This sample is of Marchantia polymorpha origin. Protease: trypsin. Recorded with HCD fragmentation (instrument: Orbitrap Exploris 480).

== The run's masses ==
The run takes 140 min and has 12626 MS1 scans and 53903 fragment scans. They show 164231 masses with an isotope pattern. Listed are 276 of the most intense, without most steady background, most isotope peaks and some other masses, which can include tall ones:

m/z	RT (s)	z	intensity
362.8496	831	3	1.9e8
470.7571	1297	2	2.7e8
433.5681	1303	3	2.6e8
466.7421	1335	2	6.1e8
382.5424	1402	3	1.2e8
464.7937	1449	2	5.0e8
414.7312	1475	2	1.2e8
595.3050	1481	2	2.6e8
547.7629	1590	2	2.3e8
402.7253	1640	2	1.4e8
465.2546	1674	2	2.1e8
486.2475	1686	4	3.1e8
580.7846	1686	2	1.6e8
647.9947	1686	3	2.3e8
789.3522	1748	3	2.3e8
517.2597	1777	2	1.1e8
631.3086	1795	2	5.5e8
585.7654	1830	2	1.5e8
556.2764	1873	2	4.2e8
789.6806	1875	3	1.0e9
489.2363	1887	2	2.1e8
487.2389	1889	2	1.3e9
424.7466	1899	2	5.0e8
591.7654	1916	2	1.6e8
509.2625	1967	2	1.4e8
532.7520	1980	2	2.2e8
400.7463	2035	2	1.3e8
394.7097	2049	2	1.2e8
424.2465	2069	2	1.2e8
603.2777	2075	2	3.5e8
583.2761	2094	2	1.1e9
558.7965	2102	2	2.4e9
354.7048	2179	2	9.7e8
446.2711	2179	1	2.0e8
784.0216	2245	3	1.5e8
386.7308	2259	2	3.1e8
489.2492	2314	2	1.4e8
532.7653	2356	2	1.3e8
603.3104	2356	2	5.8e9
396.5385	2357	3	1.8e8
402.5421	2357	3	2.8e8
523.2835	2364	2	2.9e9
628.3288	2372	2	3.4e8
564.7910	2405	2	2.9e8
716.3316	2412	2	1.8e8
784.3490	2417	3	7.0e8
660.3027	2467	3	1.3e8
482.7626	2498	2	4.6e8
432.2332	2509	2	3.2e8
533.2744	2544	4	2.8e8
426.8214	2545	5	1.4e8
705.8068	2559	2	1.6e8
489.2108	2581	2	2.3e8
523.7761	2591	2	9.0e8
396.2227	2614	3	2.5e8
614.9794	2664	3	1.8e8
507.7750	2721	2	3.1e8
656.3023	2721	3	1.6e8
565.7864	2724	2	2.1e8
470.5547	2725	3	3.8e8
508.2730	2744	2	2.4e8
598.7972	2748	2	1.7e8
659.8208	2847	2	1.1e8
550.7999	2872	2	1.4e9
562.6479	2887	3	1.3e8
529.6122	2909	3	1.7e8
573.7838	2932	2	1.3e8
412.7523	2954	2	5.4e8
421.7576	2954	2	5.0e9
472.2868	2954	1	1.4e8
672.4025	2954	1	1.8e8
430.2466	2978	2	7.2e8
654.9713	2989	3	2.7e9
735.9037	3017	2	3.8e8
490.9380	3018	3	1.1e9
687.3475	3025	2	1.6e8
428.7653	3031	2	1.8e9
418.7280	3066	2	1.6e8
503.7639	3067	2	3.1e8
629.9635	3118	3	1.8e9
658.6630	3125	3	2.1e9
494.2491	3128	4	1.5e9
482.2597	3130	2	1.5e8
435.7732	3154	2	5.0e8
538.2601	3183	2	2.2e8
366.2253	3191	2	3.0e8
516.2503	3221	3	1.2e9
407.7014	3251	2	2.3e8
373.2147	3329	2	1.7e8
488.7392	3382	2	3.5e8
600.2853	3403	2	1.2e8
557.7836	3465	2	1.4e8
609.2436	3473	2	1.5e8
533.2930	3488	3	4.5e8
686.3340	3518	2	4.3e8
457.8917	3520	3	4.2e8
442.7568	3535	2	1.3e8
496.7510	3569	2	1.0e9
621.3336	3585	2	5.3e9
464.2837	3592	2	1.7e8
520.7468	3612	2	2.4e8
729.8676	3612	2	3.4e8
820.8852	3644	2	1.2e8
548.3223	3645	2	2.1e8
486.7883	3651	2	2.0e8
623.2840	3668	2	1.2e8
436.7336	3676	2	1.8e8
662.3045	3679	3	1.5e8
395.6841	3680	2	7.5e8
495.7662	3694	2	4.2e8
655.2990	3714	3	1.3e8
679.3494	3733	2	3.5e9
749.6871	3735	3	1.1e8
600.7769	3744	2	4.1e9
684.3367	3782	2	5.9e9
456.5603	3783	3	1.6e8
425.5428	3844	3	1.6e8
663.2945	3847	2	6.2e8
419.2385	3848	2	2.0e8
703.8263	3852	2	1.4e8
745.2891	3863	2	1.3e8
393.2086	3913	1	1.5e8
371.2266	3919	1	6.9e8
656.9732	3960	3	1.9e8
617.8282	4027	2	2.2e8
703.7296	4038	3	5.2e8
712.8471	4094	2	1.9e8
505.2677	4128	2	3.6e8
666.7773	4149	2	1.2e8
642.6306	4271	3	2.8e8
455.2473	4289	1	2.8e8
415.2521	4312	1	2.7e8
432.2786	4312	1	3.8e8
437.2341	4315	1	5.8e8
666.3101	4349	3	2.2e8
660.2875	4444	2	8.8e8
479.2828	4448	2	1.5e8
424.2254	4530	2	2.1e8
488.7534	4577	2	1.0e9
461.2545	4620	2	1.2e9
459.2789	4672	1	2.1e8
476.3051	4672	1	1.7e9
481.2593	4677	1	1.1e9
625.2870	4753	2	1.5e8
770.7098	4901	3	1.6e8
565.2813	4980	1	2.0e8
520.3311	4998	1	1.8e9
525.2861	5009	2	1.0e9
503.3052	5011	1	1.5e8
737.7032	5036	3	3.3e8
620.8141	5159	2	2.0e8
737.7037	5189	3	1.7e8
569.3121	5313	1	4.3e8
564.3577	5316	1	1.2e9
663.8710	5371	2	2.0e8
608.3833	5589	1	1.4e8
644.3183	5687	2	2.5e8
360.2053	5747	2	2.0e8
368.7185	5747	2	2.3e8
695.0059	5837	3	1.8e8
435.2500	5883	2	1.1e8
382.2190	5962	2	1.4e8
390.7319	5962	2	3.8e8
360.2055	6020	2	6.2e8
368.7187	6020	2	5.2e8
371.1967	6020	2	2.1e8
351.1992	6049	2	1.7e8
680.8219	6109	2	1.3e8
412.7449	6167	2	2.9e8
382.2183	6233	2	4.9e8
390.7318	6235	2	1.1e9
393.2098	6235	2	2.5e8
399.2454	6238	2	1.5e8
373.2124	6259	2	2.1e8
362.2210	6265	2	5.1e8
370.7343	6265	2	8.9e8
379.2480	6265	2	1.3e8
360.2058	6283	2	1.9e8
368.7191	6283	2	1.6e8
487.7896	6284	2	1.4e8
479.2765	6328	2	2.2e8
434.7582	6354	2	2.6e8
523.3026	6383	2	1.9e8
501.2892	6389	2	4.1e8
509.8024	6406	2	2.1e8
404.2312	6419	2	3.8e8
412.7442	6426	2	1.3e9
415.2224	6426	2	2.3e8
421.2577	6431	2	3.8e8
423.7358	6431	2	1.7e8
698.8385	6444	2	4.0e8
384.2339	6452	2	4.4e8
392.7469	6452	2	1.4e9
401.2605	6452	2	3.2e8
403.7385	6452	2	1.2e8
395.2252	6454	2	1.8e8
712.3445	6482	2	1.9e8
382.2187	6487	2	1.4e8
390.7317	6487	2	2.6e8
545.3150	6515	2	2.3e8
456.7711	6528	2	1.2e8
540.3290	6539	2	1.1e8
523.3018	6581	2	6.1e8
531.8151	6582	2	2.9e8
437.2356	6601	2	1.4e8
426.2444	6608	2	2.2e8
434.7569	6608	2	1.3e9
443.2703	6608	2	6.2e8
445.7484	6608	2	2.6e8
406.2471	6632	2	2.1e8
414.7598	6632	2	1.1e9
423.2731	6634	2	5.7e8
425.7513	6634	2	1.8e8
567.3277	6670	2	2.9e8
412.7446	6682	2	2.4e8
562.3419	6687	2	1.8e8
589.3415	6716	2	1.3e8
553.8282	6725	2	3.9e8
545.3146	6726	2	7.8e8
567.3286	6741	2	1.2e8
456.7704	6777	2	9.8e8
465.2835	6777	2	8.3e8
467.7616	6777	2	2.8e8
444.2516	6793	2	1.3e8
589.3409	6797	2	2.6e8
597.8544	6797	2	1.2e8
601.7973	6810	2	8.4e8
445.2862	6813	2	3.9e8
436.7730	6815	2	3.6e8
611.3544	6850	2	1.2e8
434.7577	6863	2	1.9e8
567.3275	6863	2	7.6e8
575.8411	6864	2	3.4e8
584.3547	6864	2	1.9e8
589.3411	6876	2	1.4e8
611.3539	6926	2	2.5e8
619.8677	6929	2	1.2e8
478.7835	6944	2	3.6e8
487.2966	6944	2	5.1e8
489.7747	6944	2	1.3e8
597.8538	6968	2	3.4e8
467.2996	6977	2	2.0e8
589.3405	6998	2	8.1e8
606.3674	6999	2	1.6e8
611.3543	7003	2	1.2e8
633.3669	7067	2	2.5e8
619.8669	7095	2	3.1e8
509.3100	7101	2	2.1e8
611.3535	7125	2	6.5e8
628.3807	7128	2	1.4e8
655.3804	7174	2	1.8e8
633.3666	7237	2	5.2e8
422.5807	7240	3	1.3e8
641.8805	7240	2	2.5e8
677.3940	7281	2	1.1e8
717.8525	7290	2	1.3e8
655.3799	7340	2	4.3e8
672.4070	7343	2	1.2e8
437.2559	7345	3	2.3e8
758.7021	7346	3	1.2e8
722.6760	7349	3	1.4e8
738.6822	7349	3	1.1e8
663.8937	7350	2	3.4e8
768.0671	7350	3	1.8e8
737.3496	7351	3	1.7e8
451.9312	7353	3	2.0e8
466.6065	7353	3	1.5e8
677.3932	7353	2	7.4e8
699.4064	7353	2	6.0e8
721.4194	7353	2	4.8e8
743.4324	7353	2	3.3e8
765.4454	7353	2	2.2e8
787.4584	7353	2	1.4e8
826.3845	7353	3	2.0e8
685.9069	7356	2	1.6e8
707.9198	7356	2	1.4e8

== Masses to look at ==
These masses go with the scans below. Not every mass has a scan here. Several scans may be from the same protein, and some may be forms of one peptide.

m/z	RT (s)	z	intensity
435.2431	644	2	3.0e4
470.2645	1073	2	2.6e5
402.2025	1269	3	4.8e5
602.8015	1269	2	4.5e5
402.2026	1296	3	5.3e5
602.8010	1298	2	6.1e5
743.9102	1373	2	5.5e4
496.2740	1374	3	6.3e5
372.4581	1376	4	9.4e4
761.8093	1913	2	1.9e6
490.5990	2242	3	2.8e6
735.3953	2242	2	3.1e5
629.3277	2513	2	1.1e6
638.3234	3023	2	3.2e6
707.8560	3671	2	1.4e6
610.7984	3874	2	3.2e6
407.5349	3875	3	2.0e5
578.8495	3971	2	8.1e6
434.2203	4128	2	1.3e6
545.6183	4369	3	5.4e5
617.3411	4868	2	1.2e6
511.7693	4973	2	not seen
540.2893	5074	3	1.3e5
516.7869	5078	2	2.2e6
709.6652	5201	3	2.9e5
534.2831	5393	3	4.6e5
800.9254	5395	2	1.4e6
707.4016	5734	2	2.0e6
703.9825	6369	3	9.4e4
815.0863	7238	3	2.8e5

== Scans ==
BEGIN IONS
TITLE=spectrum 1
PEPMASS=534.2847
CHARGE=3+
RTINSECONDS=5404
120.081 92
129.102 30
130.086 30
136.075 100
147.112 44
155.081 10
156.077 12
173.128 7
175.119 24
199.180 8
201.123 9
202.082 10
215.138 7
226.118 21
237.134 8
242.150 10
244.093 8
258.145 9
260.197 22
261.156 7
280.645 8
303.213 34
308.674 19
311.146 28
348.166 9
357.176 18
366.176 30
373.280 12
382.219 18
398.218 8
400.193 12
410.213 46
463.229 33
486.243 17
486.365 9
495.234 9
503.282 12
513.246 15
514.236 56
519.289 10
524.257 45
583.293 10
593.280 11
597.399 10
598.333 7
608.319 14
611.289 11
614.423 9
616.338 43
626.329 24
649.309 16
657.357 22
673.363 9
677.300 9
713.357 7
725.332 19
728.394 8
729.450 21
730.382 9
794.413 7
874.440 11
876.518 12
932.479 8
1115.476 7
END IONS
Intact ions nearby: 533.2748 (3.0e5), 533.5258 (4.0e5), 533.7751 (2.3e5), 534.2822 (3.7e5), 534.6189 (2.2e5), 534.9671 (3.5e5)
Assignments: {"147.112": "y1 +K", "260.197": "y2 +L", "373.280": "y3 +L", "486.365": "y4 +L", "614.423": "y5 +Q", "729.450": "y6 +D", "876.518": "y7 +F", "311.146": "b3 +RN[-17.0265]G", "156.077": "b3++", "410.213": "b4 +V", "524.257": "b5 +N", "611.289": "b6 +S", "725.332": "b7 +N", "1115.476": "b10 +FDQ", "129.102": "y1-H2O", "130.086": "y1-NH3", "597.399": "y5-NH3", "593.280": "b6-H2O", "382.219": "a4", "583.293": "a6", "357.176": "internal-DQL", "120.081": "imm. F"}
Best match: RN[-17.0265]GVNSNFDQLLLK, moderate

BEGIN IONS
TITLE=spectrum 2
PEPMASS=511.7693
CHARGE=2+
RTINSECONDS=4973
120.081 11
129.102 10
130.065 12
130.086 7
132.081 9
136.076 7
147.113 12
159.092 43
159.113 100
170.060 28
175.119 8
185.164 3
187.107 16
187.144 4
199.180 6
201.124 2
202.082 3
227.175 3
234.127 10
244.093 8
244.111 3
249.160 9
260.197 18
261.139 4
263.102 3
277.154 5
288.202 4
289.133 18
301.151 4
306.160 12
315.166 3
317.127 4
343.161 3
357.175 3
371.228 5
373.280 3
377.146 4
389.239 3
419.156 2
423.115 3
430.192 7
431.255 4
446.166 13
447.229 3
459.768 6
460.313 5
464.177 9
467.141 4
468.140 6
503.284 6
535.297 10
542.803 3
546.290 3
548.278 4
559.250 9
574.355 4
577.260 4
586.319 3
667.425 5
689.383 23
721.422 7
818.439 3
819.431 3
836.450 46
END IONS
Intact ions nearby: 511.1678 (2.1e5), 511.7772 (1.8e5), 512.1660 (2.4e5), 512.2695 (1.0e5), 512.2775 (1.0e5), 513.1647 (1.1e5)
Assignments: {"147.113": "y1 +K", "260.197": "y2 +L", "389.239": "y3 +E", "503.284": "y4 +N", "689.383": "y6 +SV", "836.450": "y7 +F", "129.102": "y1-H2O", "130.086": "y1-NH3", "371.228": "y3-H2O", "818.439": "y7-H2O", "819.431": "y7-NH3", "306.160": "a2", "301.151": "internal-SVN", "343.161": "internal-VNE", "357.175": "internal-NEL", "430.192": "internal-SVNE", "120.081": "imm. F", "159.092": "imm. W"}
Best match: WFSVNELK, very high

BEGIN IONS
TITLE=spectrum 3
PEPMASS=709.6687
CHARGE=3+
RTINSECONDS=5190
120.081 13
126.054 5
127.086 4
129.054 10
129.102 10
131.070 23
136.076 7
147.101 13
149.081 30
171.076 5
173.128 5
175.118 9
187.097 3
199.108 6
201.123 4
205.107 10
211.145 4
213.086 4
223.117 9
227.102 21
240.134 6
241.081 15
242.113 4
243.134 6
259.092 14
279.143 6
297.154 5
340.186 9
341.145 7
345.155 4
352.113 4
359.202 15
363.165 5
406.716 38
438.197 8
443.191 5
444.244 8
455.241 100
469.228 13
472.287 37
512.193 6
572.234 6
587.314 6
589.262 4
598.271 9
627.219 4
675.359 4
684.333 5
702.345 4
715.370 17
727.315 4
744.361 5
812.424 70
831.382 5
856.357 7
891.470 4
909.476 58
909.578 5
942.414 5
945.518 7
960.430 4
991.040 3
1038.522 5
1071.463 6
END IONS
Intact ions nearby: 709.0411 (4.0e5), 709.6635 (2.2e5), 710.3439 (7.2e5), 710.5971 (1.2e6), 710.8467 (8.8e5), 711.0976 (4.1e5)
Assignments: {"175.118": "y1 +R", "359.202": "y3 +PS", "472.287": "y4 +L", "587.314": "y5 +D", "715.370": "y7 +GA", "812.424": "y8 +P", "406.716": "y8++", "909.476": "y9 +P", "455.241": "y9++", "1038.522": "y10 +E", "363.165": "b3 +QSF", "589.262": "b5 +PE", "702.345": "b6 +L", "831.382": "b7 +E", "960.430": "b8 +E", "891.470": "y9-H2O", "345.155": "b3-H2O", "443.191": "b4-NH3", "572.234": "b5-NH3", "684.333": "b6-H2O", "942.414": "b8-H2O", "1071.463": "b9-H2O", "199.108": "internal-PE-CO", "211.145": "internal-LP", "227.102": "internal-PE", "241.081": "internal-EE-H2O", "243.134": "internal-EL", "259.092": "internal-EE", "340.186": "internal-PEL", "341.145": "internal-PGAD", "438.197": "internal-PPGAD", "469.228": "internal-PELE", "598.271": "internal-PELEE", "727.315": "internal-PELEEE", "120.081": "imm. F"}
Best match: QSFPELEEEEPPGADLPSR, very high

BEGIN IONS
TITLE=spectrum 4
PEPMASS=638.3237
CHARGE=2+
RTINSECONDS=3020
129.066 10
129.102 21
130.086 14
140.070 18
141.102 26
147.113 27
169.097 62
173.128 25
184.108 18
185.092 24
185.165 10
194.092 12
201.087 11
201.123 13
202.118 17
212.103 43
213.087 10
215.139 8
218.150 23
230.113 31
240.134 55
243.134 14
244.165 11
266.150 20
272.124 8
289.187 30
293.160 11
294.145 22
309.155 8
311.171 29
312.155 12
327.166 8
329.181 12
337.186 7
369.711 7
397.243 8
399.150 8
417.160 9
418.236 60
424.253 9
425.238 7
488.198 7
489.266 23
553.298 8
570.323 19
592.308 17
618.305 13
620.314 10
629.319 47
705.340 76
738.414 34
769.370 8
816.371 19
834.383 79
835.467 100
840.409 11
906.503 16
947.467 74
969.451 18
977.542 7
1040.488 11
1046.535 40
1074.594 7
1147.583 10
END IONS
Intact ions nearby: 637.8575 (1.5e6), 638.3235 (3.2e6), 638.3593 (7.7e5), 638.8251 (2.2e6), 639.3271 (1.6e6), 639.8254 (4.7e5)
Assignments: {"147.113": "y1 +K", "218.150": "y2 +A", "289.187": "y3 +A", "489.266": "y5 +AE", "618.305": "y6 +E", "705.340": "y7 +S", "834.383": "y8 +E", "947.467": "y9 +L", "1046.535": "y10 +V", "1147.583": "y11 +T", "230.113": "b2 +QT", "329.181": "b3 +V", "129.102": "y1-H2O", "130.086": "y1-NH3", "201.123": "y2-NH3", "816.371": "y8-H2O", "212.103": "b2-H2O", "213.087": "b2-NH3", "311.171": "b3-H2O", "312.155": "b3-NH3", "424.253": "b4-H2O", "425.238": "b4-NH3", "553.298": "b5-H2O", "769.370": "b7-H2O", "840.409": "b8-H2O", "969.451": "b9-H2O", "1040.488": "b10-H2O", "202.118": "a2", "629.319": "precursor-H2O++", "201.087": "internal-EA", "215.139": "internal-LE-CO", "243.134": "internal-LE", "272.124": "internal-AEA", "417.160": "internal-ESEA"}
Best match: QTVLESEAEAAK, very high

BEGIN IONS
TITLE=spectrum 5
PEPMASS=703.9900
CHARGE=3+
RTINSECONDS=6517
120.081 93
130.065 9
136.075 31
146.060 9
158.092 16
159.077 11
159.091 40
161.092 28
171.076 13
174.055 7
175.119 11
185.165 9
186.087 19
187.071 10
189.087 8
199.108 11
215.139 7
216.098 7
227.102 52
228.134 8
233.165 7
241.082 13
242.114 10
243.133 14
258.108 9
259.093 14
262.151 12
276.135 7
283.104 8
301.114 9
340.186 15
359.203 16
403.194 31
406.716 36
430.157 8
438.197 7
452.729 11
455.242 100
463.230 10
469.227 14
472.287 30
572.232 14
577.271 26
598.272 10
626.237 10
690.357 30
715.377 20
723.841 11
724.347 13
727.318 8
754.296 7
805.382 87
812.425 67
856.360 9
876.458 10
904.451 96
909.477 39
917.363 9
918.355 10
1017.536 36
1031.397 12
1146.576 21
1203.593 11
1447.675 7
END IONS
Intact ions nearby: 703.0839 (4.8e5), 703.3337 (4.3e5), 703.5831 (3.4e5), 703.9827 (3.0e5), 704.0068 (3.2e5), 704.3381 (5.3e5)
Against scan 3, the neutral mass is about 17.04 Da lighter. Recurring here: that scan's y1, y3, y4, y7, y8, y8++, y9 and y9++. Shifted by that mass: scan 3's b5 to 572.232.
Assignments: {"175.119": "y1 +R", "262.151": "y2 +S", "359.203": "y3 +P", "472.287": "y4 +L", "715.377": "y7 +GAD", "812.425": "y8 +P", "406.716": "y8++", "909.477": "y9 +P", "455.242": "y9++", "572.232": "b5", "158.092": "y1-NH3", "228.134": "y4-NH3++", "171.076": "a2", "340.186": "internal-PEL", "438.197": "internal-PPGAD", "469.227": "internal-PELE", "598.272": "internal-PELEE", "727.318": "internal-PELEEE", "120.081": "imm. F"}
Best match: [-17.0265]-QSFPELEEEEPPGADLPSR, high

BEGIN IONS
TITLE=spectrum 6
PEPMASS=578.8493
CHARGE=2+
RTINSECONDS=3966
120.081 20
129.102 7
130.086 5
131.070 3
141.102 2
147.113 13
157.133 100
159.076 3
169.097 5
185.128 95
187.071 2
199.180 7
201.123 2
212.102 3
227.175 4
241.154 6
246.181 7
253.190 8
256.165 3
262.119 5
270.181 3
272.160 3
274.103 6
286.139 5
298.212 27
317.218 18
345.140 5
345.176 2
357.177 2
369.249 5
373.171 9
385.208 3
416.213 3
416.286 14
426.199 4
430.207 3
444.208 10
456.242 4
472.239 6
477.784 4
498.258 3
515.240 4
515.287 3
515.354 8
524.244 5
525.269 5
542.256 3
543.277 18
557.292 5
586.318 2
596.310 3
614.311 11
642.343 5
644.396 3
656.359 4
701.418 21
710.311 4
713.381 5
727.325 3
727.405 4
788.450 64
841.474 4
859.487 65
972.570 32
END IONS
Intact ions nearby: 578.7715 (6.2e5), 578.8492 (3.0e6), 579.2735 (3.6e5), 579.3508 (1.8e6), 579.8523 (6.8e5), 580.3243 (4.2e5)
Assignments: {"147.113": "y1 +K", "246.181": "y2 +V", "317.218": "y3 +A", "416.286": "y4 +V", "515.354": "y5 +V", "644.396": "y6 +E", "701.418": "y7 +G", "788.450": "y8 +S", "859.487": "y9 +A", "972.570": "y10 +L", "185.128": "b2 +AL", "298.212": "b3 +L", "369.249": "b4 +A", "642.343": "b7 +SGE", "129.102": "y1-H2O", "130.086": "y1-NH3", "841.474": "y9-H2O", "477.784": "y10-H2O++", "157.133": "a2", "159.076": "internal-AS", "187.071": "internal-GE", "199.180": "internal-LL-CO", "227.175": "internal-LL", "270.181": "internal-VVA", "272.160": "internal-LAS", "274.103": "internal-SGE", "286.139": "internal-GEV", "345.140": "internal-ASGE", "373.171": "internal-SGEV", "385.208": "internal-GEVV"}
Best match: ALLASGEVVAVK, very high

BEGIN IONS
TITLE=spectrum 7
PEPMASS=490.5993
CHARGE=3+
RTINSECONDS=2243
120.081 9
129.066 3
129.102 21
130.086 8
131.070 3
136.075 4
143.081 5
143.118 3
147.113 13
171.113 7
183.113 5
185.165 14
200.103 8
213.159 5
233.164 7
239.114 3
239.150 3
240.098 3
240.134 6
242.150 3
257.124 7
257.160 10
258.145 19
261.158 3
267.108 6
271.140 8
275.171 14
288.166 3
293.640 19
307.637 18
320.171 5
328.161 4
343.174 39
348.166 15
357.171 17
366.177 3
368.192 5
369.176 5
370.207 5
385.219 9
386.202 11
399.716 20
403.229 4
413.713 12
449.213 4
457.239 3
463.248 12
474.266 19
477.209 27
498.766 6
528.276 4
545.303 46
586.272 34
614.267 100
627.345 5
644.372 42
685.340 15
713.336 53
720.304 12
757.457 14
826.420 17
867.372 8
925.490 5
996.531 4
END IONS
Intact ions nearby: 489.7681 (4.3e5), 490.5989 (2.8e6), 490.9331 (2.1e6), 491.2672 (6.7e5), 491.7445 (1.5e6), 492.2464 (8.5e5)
Assignments: {"147.113": "y1 +K", "275.171": "y2 +Q", "403.229": "y3 +Q", "474.266": "y4 +A", "545.303": "y5 +A", "644.372": "y6 +V", "757.457": "y7 +I", "348.166": "b3 +[-17.0265]-QVH", "477.209": "b4 +E", "614.267": "b5 +H", "307.637": "b5++", "713.336": "b6 +V", "357.171": "b6++", "826.420": "b7 +I", "413.713": "b7++", "925.490": "b8 +V", "463.248": "b8++", "996.531": "b9 +A", "498.766": "b9++", "129.102": "y1-H2O", "130.086": "y1-NH3", "257.160": "y2-H2O", "258.145": "y2-NH3", "385.219": "y3-H2O", "386.202": "y3-NH3", "457.239": "y4-NH3", "528.276": "y5-NH3", "627.345": "y6-NH3", "183.113": "a2", "320.171": "a3", "449.213": "a4", "586.272": "a5", "685.340": "a6", "143.081": "internal-AA", "143.118": "internal-VA-CO", "171.113": "internal-VA", "185.165": "internal-VI-CO", "200.103": "internal-AQ", "213.159": "internal-VI", "239.114": "internal-HE-CO", "242.150": "internal-VAA", "257.124": "internal-QQ", "267.108": "internal-HE", "271.140": "internal-AAQ", "328.161": "internal-AQQ", "366.177": "internal-VHE", "370.207": "internal-VAAQ"}
Best match: [-17.0265]-QVHEHVIVAAQQK, very high

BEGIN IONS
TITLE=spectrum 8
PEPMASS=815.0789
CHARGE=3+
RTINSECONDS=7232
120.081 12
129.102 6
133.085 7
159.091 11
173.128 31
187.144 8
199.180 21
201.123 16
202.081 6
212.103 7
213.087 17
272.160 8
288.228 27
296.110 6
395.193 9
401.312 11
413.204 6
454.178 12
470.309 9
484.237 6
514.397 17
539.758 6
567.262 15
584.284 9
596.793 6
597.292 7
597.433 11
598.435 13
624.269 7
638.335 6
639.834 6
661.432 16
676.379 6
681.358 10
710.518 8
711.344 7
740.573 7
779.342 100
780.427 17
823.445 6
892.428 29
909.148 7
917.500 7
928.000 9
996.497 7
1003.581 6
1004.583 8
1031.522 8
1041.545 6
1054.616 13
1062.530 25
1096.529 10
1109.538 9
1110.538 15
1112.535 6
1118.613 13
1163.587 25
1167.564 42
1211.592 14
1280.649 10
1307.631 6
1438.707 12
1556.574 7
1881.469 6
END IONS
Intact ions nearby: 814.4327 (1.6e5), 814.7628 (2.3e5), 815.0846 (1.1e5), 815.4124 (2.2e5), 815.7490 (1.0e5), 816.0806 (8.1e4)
Assignments: {"296.110": "y2 +C[+45.9877]K", "454.178": "y4 +SA", "567.262": "y5 +L", "779.342": "y7 +PD", "892.428": "y8 +I", "1062.530": "y10 +GI", "1163.587": "y11 +T", "201.123": "b2 +SL", "681.358": "b6", "780.427": "b7 +V", "1096.529": "b10 +SNN[+0.9840]", "1167.564": "b11 +A", "584.284": "b11++", "1280.649": "b12 +L", "1438.707": "b14 +TG", "129.102": "y1-H2O", "413.204": "b4-H2O", "539.758": "b10-H2O++", "711.344": "b14-NH3++", "173.128": "a2", "202.081": "internal-SN", "213.087": "internal-PD", "272.160": "internal-LTG", "484.237": "internal-PDLSA"}
Best match: SLTEIHVSNN[+0.9840]ALTGIIPDLSAC[+45.9877]K, low; alternatively SLTEIHVSN[+0.9840]NALTGIIPDLSAC[+45.9877]K, low

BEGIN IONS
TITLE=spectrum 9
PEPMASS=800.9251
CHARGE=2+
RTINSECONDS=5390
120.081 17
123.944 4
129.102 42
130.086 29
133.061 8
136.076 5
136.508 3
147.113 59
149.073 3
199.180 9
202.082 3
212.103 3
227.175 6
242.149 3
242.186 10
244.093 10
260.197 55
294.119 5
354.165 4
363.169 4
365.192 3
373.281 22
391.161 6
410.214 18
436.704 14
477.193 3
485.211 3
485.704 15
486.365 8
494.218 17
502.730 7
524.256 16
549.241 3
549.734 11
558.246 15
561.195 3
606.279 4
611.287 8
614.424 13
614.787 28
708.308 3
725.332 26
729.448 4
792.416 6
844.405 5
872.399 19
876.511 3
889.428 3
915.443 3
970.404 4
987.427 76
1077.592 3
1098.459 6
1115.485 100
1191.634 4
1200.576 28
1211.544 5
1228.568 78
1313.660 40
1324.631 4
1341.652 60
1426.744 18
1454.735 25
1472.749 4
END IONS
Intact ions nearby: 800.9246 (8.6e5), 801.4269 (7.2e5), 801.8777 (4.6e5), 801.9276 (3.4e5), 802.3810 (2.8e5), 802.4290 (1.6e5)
Assignments: {"147.113": "y1 +K", "260.197": "y2 +L", "373.281": "y3 +L", "486.365": "y4 +L", "614.424": "y5 +Q", "729.448": "y6 +D", "876.511": "y7 +F", "1077.592": "y9 +SN", "1191.634": "y10 +N", "410.214": "b4", "524.256": "b5 +N", "611.287": "b6 +S", "725.332": "b7 +N", "363.169": "b7++", "872.399": "b8 +F", "436.704": "b8++", "987.427": "b9 +D", "494.218": "b9++", "1115.485": "b10 +Q", "558.246": "b10++", "1228.568": "b11 +L", "614.787": "b11++", "1341.652": "b12 +L", "1454.735": "b13 +L", "129.102": "y1-H2O", "130.086": "y1-NH3", "242.186": "y2-H2O", "294.119": "b3-NH3", "708.308": "b7-NH3", "354.165": "b7-H2O++", "970.404": "b9-NH3", "485.211": "b9-H2O++", "485.704": "b9-NH3++", "1098.459": "b10-NH3", "549.241": "b10-H2O++", "549.734": "b10-NH3++", "1211.544": "b11-NH3", "606.279": "b11-NH3++", "1324.631": "b12-NH3", "844.405": "a8", "1200.576": "a11", "1313.660": "a12", "1426.744": "a13", "792.416": "precursor-NH3++", "199.180": "internal-LL-CO", "202.082": "internal-NS", "227.175": "internal-LL", "242.149": "internal-QL", "244.093": "internal-DQ", "391.161": "internal-FDQ", "120.081": "imm. F"}
Best match: RN[-17.0265]GVNSNFDQLLLK, moderate

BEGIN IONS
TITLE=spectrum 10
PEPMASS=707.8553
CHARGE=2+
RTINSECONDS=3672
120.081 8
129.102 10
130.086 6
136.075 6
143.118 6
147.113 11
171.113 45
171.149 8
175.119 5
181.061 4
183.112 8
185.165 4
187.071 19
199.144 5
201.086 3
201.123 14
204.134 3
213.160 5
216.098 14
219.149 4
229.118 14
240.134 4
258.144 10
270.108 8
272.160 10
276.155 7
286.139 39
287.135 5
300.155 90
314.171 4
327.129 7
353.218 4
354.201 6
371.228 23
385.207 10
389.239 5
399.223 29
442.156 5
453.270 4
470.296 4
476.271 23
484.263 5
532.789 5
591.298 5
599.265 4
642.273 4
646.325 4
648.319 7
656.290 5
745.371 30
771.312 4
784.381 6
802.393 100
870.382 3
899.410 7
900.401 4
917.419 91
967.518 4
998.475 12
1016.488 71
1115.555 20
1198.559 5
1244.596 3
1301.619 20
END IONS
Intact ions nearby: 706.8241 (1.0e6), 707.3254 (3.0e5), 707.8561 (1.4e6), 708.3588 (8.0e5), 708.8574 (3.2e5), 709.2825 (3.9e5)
Assignments: {"147.113": "y1 +K", "276.155": "y2 +E", "389.239": "y3 +L", "476.271": "y4 +S", "591.298": "y5 +D", "648.319": "y6 +G", "745.371": "y7 +P", "802.393": "y8 +G", "917.419": "y9 +D", "1016.488": "y10 +V", "1115.555": "y11 +V", "1244.596": "y12 +E", "1301.619": "y13 +G", "171.113": "b2 +IG", "300.155": "b3 +E", "399.223": "b4 +V", "129.102": "y1-H2O", "130.086": "y1-NH3", "258.144": "y2-H2O", "371.228": "y3-H2O", "784.381": "y8-H2O", "899.410": "y9-H2O", "900.401": "y9-NH3", "998.475": "y10-H2O", "143.118": "a2", "272.160": "a3", "171.149": "internal-VV-CO", "183.112": "internal-SL-H2O", "187.071": "internal-GE", "199.144": "internal-VV", "201.123": "internal-SL", "229.118": "internal-EV", "270.108": "internal-DGP", "286.139": "internal-GEV", "314.171": "internal-VVD", "327.129": "internal-DGPG", "385.207": "internal-GEVV", "599.265": "internal-PGDSLE"}
Best match: IGEVVDGPGDSLEK, very high

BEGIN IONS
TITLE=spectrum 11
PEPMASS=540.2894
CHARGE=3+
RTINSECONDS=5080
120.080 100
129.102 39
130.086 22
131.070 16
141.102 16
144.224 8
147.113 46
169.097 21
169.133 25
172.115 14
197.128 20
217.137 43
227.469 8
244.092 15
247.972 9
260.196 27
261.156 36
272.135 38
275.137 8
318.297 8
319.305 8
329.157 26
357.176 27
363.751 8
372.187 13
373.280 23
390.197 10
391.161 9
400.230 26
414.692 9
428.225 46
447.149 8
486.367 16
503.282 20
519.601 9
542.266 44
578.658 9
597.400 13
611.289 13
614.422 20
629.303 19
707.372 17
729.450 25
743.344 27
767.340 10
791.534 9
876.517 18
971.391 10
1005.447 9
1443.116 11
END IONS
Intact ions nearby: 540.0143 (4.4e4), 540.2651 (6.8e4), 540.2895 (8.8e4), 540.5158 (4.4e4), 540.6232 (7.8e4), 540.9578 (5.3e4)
Assignments: {"147.113": "y1 +K", "260.196": "y2 +L", "373.280": "y3 +L", "486.367": "y4 +L", "614.422": "y5 +Q", "729.450": "y6 +D", "876.517": "y7 +F", "272.135": "b2 +RN[+0.9840]", "329.157": "b3 +G", "428.225": "b4 +V", "542.266": "b5 +N", "629.303": "b6 +S", "743.344": "b7 +N", "1005.447": "b9 +FD", "129.102": "y1-H2O", "130.086": "y1-NH3", "597.400": "y5-NH3", "611.289": "b6-H2O", "400.230": "a4", "244.092": "internal-DQ", "357.176": "internal-DQL", "391.161": "internal-FDQ", "120.080": "imm. F"}
Best match: RN[+0.9840]GVNSNFDQLLLK, very high

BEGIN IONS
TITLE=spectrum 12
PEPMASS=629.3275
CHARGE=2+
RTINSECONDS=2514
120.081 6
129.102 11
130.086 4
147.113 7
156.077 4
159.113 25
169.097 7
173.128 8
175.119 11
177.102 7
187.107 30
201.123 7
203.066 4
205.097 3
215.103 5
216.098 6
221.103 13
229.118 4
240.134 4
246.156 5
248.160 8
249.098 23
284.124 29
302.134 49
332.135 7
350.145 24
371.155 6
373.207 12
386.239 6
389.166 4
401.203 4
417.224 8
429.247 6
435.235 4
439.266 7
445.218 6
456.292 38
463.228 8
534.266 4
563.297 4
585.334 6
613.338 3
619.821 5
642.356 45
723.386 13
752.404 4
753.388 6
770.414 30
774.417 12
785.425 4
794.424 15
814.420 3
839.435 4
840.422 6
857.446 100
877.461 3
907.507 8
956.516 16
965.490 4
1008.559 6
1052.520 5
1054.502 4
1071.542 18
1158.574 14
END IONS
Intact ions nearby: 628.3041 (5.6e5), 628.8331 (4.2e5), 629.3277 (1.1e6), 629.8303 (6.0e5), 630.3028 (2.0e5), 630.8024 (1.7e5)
Assignments: {"175.119": "y1 +R", "246.156": "y2 +A", "456.292": "y4 +PL", "585.334": "y5 +E", "642.356": "y6 +G", "770.414": "y7 +Q", "857.446": "y8 +S", "956.516": "y9 +V", "1071.542": "y10 +D", "1158.574": "y11 +S", "187.107": "b2 +VS", "302.134": "b3 +D", "401.203": "b4 +V", "439.266": "y4-NH3", "752.404": "y7-H2O", "753.388": "y7-NH3", "839.435": "y8-H2O", "840.422": "y8-NH3", "169.097": "b2-H2O", "284.124": "b3-H2O", "159.113": "a2", "373.207": "a4", "203.066": "internal-SD", "215.103": "internal-DV", "216.098": "internal-SQ", "389.166": "internal-SDVS"}
Best match: VSDVSQGEPLAR, high

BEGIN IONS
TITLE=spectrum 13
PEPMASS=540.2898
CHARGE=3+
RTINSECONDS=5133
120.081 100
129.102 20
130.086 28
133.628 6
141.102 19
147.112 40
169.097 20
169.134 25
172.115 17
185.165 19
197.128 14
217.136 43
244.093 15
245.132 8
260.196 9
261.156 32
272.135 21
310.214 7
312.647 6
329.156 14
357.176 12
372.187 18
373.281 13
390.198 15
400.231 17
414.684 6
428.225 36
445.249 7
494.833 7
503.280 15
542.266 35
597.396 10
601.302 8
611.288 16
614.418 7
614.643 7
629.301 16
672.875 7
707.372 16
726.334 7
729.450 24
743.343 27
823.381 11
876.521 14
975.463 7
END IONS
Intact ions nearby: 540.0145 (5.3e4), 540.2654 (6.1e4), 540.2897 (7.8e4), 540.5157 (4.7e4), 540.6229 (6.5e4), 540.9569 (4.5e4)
The same precursor as scan 11. Shared peaks include scan 11's b6, b7, y1, y2, y3, y5, y6 and y7.
Assignments: {"147.112": "y1 +K", "260.196": "y2 +L", "373.281": "y3 +L", "614.418": "y5 +QL", "729.450": "y6 +D", "876.521": "y7 +F", "272.135": "b2 +RN[+0.9840]", "329.156": "b3 +G", "428.225": "b4 +V", "542.266": "b5 +N", "629.301": "b6 +S", "743.343": "b7 +N", "129.102": "y1-H2O", "130.086": "y1-NH3", "597.396": "y5-NH3", "611.288": "b6-H2O", "400.231": "a4", "601.302": "a6", "244.093": "internal-DQ", "357.176": "internal-DQL", "120.081": "imm. F"}
Best match: RN[+0.9840]GVNSNFDQLLLK, very high

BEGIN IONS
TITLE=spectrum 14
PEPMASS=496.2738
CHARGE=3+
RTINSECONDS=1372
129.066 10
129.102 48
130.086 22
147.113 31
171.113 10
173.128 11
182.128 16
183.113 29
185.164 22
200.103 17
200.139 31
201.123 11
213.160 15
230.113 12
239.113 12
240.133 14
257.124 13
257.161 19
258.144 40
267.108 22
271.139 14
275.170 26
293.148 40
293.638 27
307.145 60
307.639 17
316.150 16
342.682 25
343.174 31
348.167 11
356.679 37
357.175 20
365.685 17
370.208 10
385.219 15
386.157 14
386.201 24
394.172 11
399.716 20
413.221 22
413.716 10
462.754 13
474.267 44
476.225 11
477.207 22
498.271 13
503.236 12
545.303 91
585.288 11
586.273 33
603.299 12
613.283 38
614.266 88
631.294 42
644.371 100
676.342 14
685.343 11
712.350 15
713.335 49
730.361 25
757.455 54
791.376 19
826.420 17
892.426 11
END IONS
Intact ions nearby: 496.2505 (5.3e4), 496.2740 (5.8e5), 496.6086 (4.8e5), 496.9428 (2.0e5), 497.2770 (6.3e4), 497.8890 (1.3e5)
Relative to scan 7, the neutral mass is about 17.02 Da heavier. The peaks in common include scan 7's y1, y2, y4, y5, y6 and y7. Moved by the same mass, divided by the ion's charge: that scan's b5 to 631.294, b5++ to 316.150, b6 to 730.361, b6++ to 365.685.
Assignments: {"147.113": "y1 +K", "275.170": "y2 +Q", "474.267": "y4 +AQ", "545.303": "y5 +A", "644.371": "y6 +V", "757.455": "y7 +I", "631.294": "b5", "316.150": "b5++", "730.361": "b6 +V", "365.685": "b6++", "129.102": "y1-H2O", "130.086": "y1-NH3", "257.161": "y2-H2O", "258.144": "y2-NH3", "385.219": "y3-H2O", "386.201": "y3-NH3", "348.167": "b3-NH3", "476.225": "b4-H2O", "477.207": "b4-NH3", "613.283": "b5-H2O", "614.266": "b5-NH3", "307.145": "b5-H2O++", "307.639": "b5-NH3++", "712.350": "b6-H2O", "713.335": "b6-NH3", "356.679": "b6-H2O++", "357.175": "b6-NH3++", "826.420": "b7-NH3", "413.221": "b7-H2O++", "413.716": "b7-NH3++", "462.754": "b8-H2O++", "498.271": "b9-H2O++", "200.139": "a2", "603.299": "a5", "171.113": "internal-VA", "185.164": "internal-VI-CO", "200.103": "internal-AQ", "213.160": "internal-VI", "239.113": "internal-HE-CO", "257.124": "internal-QQ", "267.108": "internal-HE", "271.139": "internal-AAQ", "370.208": "internal-VAAQ", "503.236": "internal-VHEH"}
Best match: QVHEHVIVAAQQK, very high

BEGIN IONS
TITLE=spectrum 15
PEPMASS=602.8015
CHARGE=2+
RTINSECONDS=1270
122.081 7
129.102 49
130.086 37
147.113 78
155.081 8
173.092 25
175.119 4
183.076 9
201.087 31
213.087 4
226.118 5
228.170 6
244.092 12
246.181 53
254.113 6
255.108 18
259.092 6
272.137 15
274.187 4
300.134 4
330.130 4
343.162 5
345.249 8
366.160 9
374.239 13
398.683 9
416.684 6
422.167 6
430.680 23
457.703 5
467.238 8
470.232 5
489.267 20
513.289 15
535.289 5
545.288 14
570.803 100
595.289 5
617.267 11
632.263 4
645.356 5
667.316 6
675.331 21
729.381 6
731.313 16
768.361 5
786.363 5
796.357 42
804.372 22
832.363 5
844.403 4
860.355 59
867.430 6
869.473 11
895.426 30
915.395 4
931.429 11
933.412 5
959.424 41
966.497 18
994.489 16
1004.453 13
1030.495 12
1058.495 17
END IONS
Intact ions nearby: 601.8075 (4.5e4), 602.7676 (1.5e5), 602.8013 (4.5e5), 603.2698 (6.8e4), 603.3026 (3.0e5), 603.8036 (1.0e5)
Assignments: {"147.113": "y1 +K", "246.181": "y2 +V", "345.249": "y3 +V", "467.238": "y8++", "545.288": "y9++ +R", "272.137": "b2 +DR", "470.232": "b4 +PT", "617.267": "b5 +M[+15.9949]", "731.313": "b6 +N", "366.160": "b6++", "860.355": "b7 +E", "430.680": "b7++", "959.424": "b8 +V", "1058.495": "b9 +V", "129.102": "y1-H2O", "130.086": "y1-NH3", "228.170": "y2-H2O", "869.473": "y8-CH4SO", "513.289": "y9-CH4SO++", "255.108": "b2-NH3", "300.134": "b5-H2O++", "667.316": "b6-CH4SO", "796.357": "b7-CH4SO", "422.167": "b7-NH3++", "895.426": "b8-CH4SO", "994.489": "b9-CH4SO", "832.363": "a7", "931.429": "a8", "1030.495": "a9", "570.803": "precursor-CH4SO++", "244.092": "internal-NE", "343.162": "internal-NEV"}
Best match: DRPTM[+15.9949]NEVVK, very high

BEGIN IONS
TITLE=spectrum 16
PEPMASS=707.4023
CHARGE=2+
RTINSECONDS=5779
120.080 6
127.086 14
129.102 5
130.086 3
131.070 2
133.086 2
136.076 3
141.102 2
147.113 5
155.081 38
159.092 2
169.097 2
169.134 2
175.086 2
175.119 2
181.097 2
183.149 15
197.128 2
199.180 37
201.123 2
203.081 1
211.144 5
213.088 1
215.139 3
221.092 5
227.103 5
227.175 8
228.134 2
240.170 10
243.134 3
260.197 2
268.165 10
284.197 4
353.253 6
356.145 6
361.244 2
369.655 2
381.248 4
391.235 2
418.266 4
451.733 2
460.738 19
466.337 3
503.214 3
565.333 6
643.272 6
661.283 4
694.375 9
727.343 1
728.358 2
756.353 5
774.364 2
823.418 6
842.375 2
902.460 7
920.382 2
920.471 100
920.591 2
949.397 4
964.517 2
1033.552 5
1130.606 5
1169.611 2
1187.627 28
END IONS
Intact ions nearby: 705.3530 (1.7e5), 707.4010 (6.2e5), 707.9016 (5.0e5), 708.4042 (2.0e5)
Assignments: {"147.113": "y1 +K", "260.197": "y2 +I", "361.244": "y3 +T", "418.266": "y4 +G", "565.333": "y5 +F", "694.375": "y6 +E", "823.418": "y7 +E", "920.471": "y8 +P", "460.738": "y8++", "1033.552": "y9 +I", "1130.606": "y10 +P", "1187.627": "y11 +G", "227.175": "b2 +LI", "284.197": "b3 +G", "381.248": "b4 +P", "129.102": "y1-H2O", "130.086": "y1-NH3", "902.460": "y8-H2O", "451.733": "y8-H2O++", "1169.611": "y11-H2O", "199.180": "a2", "353.253": "a4", "127.086": "internal-GP-CO", "155.081": "internal-GP", "183.149": "internal-PI-CO", "197.128": "internal-TI-H2O", "211.144": "internal-PI", "215.139": "internal-TI", "227.103": "internal-PE", "268.165": "internal-IGP", "356.145": "internal-PEE", "503.214": "internal-PEEF", "661.283": "internal-PEEFGT", "120.080": "imm. F"}
Best match: LIGPIPEEFGTIK, very high

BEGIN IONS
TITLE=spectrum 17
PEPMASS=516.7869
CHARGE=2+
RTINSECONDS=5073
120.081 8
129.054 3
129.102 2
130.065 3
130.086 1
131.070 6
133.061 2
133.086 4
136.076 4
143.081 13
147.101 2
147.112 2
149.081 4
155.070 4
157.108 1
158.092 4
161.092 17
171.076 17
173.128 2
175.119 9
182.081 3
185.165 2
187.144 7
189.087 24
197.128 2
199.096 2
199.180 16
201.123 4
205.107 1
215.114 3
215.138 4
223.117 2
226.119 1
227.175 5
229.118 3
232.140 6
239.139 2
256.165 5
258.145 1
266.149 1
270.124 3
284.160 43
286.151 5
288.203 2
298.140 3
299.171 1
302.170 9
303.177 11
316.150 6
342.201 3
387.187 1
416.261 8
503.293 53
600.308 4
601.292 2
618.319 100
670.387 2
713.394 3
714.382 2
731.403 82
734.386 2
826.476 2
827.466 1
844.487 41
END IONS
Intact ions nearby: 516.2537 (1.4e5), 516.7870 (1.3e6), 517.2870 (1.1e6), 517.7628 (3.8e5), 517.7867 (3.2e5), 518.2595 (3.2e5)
Assignments: {"175.119": "y1 +R", "232.140": "y2 +G", "303.177": "y3 +A", "416.261": "y4 +L", "503.293": "y5 +S", "618.319": "y6 +D", "731.403": "y7 +L", "844.487": "y8 +L", "189.087": "b2 +ST", "302.170": "b3 +L", "157.108": "y1-H2O", "158.092": "y1-NH3", "215.114": "y2-NH3", "286.151": "y3-NH3", "600.308": "y6-H2O", "601.292": "y6-NH3", "713.394": "y7-H2O", "714.382": "y7-NH3", "826.476": "y8-H2O", "827.466": "y8-NH3", "171.076": "b2-H2O", "284.160": "b3-H2O", "161.092": "a2", "173.128": "internal-SL-CO", "187.144": "internal-TL-CO", "197.128": "internal-TL-H2O", "199.180": "internal-LL-CO", "201.123": "internal-SL", "215.138": "internal-TL", "227.175": "internal-LL", "229.118": "internal-LD", "298.140": "internal-LDS-H2O", "316.150": "internal-LDS", "342.201": "internal-LLD", "387.187": "internal-DSLA"}
Best match: STLLDSLAGR, very high

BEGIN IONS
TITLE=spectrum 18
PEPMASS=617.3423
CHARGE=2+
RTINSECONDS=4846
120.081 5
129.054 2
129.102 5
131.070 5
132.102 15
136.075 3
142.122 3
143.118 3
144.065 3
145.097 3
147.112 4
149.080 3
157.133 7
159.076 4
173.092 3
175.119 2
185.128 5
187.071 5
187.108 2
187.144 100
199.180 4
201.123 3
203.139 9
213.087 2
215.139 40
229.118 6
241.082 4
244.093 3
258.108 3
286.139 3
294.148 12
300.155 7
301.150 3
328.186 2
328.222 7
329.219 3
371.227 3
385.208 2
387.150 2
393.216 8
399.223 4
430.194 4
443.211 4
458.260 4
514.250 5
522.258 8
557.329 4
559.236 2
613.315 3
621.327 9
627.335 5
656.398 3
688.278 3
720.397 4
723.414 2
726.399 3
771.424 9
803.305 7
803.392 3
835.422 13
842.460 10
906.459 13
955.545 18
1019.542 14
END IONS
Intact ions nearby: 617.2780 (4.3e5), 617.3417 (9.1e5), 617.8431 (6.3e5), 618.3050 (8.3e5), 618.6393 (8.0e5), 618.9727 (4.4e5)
Assignments: {"147.112": "y1 +K", "294.148": "y2 +M[+15.9949]", "393.216": "y3 +V", "522.258": "y4 +E", "621.327": "y5 +V", "720.397": "y6 +V", "835.422": "y7 +D", "906.459": "y8 +A", "1019.542": "y9 +L", "215.139": "b2 +TI", "328.222": "b3 +L", "129.102": "y1-H2O", "329.219": "y3-CH4SO", "458.260": "y4-CH4SO", "557.329": "y5-CH4SO", "656.398": "y6-CH4SO", "771.424": "y7-CH4SO", "842.460": "y8-CH4SO", "955.545": "y9-CH4SO", "187.144": "a2", "157.133": "internal-LA-CO", "159.076": "internal-AD-CO", "185.128": "internal-LA", "187.071": "internal-AD", "201.123": "internal-VE-CO", "229.118": "internal-VE", "286.139": "internal-ADV", "300.155": "internal-LAD", "328.186": "internal-VVE", "385.208": "internal-ADVV", "399.223": "internal-LADV", "443.211": "internal-DVVE"}
Best match: TILADVVEVM[+15.9949]K, very high

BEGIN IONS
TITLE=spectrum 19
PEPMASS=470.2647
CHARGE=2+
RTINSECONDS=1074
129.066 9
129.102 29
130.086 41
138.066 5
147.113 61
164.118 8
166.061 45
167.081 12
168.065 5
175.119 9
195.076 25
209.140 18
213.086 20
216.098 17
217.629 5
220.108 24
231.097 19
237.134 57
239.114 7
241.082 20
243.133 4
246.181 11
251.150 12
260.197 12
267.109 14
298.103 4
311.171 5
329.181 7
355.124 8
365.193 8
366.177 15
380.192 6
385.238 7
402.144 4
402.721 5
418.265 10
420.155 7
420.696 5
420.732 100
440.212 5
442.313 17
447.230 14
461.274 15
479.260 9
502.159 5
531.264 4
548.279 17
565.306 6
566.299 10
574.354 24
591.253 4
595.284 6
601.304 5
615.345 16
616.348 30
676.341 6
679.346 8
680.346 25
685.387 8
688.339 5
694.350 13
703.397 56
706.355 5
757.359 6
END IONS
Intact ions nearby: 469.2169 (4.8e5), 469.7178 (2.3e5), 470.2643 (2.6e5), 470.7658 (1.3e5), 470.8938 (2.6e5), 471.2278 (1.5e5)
Assignments: {"147.113": "y1 +K", "246.181": "y2 +V", "461.274": "y4 +SQ", "574.354": "y5 +I", "703.397": "y6 +E", "420.732": "y7++ +H", "237.134": "b2 +VH", "366.177": "b3 +E", "479.260": "b4 +I", "694.350": "b6 +SQ", "129.102": "y1-H2O", "130.086": "y1-NH3", "685.387": "y6-H2O", "548.279": "b5-H2O", "676.341": "b6-H2O", "209.140": "a2", "216.098": "internal-SQ", "239.114": "internal-HE-CO", "243.133": "internal-EI", "267.109": "internal-HE", "311.171": "internal-ISQ-H2O", "329.181": "internal-ISQ", "380.192": "internal-HEI"}
Best match: VHEISQVK, very high

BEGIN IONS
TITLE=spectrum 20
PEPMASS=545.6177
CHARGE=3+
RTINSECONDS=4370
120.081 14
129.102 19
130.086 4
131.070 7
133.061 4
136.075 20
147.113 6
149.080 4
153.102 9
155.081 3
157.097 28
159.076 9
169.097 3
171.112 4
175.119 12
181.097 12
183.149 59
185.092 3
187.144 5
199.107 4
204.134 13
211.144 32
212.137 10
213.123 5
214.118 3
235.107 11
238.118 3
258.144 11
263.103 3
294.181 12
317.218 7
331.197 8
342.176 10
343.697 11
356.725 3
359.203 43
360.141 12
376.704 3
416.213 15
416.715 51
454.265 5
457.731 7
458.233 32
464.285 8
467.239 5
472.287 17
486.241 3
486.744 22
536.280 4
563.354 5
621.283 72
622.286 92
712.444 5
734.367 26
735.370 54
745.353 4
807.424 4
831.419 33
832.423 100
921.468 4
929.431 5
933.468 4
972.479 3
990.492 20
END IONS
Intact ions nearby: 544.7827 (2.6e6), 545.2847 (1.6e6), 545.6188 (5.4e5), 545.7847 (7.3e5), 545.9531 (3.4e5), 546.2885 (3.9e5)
Assignments: {"147.113": "y1 +K", "204.134": "y2 +G", "317.218": "y3 +L", "464.285": "y4 +F", "563.354": "y5 +V", "807.424": "y7 +DE", "921.468": "y8 +N", "211.144": "b2 +PL", "454.265": "b4 +KD", "129.102": "y1-H2O", "130.086": "y1-NH3", "183.149": "a2", "120.081": "imm. F", "136.075": "imm. Y"}
Best match: PLKDPYNDEVFLGK, very high

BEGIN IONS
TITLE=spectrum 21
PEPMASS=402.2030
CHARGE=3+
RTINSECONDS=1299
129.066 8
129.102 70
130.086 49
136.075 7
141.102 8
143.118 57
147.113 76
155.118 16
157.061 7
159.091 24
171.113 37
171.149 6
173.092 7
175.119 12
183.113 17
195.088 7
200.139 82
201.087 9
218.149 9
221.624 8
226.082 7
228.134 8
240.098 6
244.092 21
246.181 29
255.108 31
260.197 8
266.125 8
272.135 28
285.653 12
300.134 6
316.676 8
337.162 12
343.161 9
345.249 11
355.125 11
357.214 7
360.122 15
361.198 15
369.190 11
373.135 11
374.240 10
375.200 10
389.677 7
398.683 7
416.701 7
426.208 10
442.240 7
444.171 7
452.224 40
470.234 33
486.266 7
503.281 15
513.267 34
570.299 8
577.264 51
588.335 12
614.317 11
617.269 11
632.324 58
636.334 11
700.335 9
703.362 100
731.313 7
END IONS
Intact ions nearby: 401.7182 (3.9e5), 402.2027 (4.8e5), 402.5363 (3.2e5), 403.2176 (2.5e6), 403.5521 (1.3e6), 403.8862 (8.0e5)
The same neutral mass as scan 15, in a different charge state and at about the same time. Shared peaks include that scan's b2, b4, b5, b6, y1, y2 and y3.
Assignments: {"147.113": "y1 +K", "246.181": "y2 +V", "345.249": "y3 +V", "588.335": "y5 +NE", "272.135": "b2 +DR", "369.190": "b3 +P", "470.234": "b4 +T", "617.269": "b5 +M[+15.9949]", "731.313": "b6 +N", "129.102": "y1-H2O", "130.086": "y1-NH3", "255.108": "b2-NH3", "452.224": "b4-H2O", "300.134": "b5-H2O++", "442.240": "a4", "343.161": "internal-NEV"}
Best match: DRPTM[+15.9949]NEVVK, very high

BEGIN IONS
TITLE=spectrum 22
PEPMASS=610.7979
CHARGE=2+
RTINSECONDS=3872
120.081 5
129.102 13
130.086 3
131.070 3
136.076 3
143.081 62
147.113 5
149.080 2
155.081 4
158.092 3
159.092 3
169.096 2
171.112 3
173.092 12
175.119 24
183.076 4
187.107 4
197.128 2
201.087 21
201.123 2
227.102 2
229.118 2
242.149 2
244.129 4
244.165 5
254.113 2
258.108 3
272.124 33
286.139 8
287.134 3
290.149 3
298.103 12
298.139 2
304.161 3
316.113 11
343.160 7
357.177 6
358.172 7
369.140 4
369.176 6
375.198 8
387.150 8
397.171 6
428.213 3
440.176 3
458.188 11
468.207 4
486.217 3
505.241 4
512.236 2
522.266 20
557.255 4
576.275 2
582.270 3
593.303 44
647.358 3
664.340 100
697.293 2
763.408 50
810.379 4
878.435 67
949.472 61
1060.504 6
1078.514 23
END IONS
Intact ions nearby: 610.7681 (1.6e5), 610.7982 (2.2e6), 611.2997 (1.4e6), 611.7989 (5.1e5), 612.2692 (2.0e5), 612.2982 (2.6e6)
Assignments: {"175.119": "y1 +R", "304.161": "y2 +E", "375.198": "y3 +A", "522.266": "y4 +F", "593.303": "y5 +A", "664.340": "y6 +A", "763.408": "y7 +V", "878.435": "y8 +D", "949.472": "y9 +A", "1078.514": "y10 +E", "143.081": "b2 +AA", "272.124": "b3 +E", "343.160": "b4 +A", "458.188": "b5 +D", "557.255": "b6 +V", "158.092": "y1-NH3", "287.134": "y2-NH3", "358.172": "y3-NH3", "505.241": "y4-NH3", "576.275": "y5-NH3", "1060.504": "y10-H2O", "254.113": "b3-H2O", "440.176": "b5-H2O", "244.129": "a3", "171.112": "internal-VA", "173.092": "internal-AE-CO", "183.076": "internal-AE-H2O", "201.087": "internal-AE", "242.149": "internal-VAA", "286.139": "internal-ADV", "290.149": "internal-AAF", "298.103": "internal-EAD-H2O", "316.113": "internal-EAD", "357.177": "internal-ADVA", "387.150": "internal-AEAD", "120.081": "imm. F"}
Best match: AAEADVAAFAER, very high

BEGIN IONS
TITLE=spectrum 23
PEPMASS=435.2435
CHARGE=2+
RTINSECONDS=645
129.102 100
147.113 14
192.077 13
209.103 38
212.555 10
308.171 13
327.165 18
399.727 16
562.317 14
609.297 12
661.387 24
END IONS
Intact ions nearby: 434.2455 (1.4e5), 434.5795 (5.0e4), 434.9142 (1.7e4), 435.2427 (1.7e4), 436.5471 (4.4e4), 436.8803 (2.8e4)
Assignments: {"147.113": "y1 +K", "562.317": "y5", "661.387": "y6 +V", "399.727": "y7++ +H", "209.103": "b2 +AH", "308.171": "b3 +V", "129.102": "y1-H2O"}
Best match: AHVSTQVK, high

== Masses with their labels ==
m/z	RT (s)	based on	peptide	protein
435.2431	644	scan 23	AHVSTQVK	non-specific serine/threonine protein kinase (A0A176WAC8)
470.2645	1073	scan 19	VHEISQVK	ABC transporter domain-containing protein (A0A176VZ73)
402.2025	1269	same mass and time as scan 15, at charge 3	DRPTM[+15.9949]NEVVK	non-specific serine/threonine protein kinase (A0A176WAC8)
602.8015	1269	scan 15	DRPTM[+15.9949]NEVVK	non-specific serine/threonine protein kinase (A0A176WAC8)
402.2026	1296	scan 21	DRPTM[+15.9949]NEVVK	non-specific serine/threonine protein kinase (A0A176WAC8)
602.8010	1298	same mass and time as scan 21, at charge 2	DRPTM[+15.9949]NEVVK	non-specific serine/threonine protein kinase (A0A176WAC8)
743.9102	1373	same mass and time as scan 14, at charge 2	QVHEHVIVAAQQK	RNA helicase (A0A176WQ92)
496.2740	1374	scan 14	QVHEHVIVAAQQK	RNA helicase (A0A176WQ92)
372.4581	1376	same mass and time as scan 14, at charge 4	QVHEHVIVAAQQK	RNA helicase (A0A176WQ92)
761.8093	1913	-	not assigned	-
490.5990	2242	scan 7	[-17.0265]-QVHEHVIVAAQQK	RNA helicase (A0A176WQ92)
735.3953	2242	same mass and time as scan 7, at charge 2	[-17.0265]-QVHEHVIVAAQQK	RNA helicase (A0A176WQ92)
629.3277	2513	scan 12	VSDVSQGEPLAR	Eukaryotic translation initiation factor 2A (A0AAF6B8M8)
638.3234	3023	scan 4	QTVLESEAEAAK	RNA helicase (A0A176WQ92)
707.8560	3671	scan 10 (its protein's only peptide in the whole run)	IGEVVDGPGDSLEK	Phospholipase A-2-activating protein (A0A176WP14) (rests on one peptide)
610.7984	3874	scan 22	AAEADVAAFAER	RNA helicase (A0A176WQ92)
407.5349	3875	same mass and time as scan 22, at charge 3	AAEADVAAFAER	RNA helicase (A0A176WQ92)
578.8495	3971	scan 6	ALLASGEVVAVK	non-specific serine/threonine protein kinase (A0A176WAC8)
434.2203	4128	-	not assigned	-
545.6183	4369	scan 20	PLKDPYNDEVFLGK	non-specific serine/threonine protein kinase (A0A176WAC8)
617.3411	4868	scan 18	TILADVVEVM[+15.9949]K	RNA helicase (A0A176WQ92)
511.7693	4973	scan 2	WFSVNELK	non-specific serine/threonine protein kinase (A0A176WAC8)
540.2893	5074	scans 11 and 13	RN[+0.9840]GVNSNFDQLLLK	non-specific serine/threonine protein kinase (A0A176WAC8)
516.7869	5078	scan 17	STLLDSLAGR	ABC transporter domain-containing protein (A0A176VZ73)
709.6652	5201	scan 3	QSFPELEEEEPPGADLPSR	RNA helicase (A0A176WQ92)
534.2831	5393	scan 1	RN[-17.0265]GVNSNFDQLLLK (uncertain)	non-specific serine/threonine protein kinase (A0A176WAC8), if the peptide is right
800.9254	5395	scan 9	RN[-17.0265]GVNSNFDQLLLK (uncertain)	non-specific serine/threonine protein kinase (A0A176WAC8), if the peptide is right
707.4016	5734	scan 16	LIGPIPEEFGTIK	non-specific serine/threonine protein kinase (A0A176WAC8)
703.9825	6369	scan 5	[-17.0265]-QSFPELEEEEPPGADLPSR	RNA helicase (A0A176WQ92)
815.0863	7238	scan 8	SLTEIHVSNN[+0.9840]ALTGIIPDLSAC[+45.9877]K (site uncertain)	non-specific serine/threonine protein kinase (A0A176WAC8)

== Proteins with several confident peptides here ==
- Scans 2, 6, 8, 11, 13, 15, 16, 20, 21 and 23: 8 peptides of non-specific serine/threonine protein kinase (AXG93_1626s1030, A0A176WAC8). These scans cover residues 278-313, 410-423, 668-675, 698-709, 838-845, 939-948 and 971-984 of its 1003 residues. Scans 1 and 9 may belong here too.
- Scans 3, 4, 5, 7, 14, 18 and 22: 5 peptides of RNA helicase (AXG93_4735s1010, A0A176WQ92). These scans cover residues 481-492, 500-511, 517-527, 531-543 and 552-570 of its 794 residues.
- Scans 17 and 19: 2 peptides of ABC transporter domain-containing protein (AXG93_4022s1210, A0A176VZ73). These scans cover residues 96-105 and 364-371 of its 739 residues.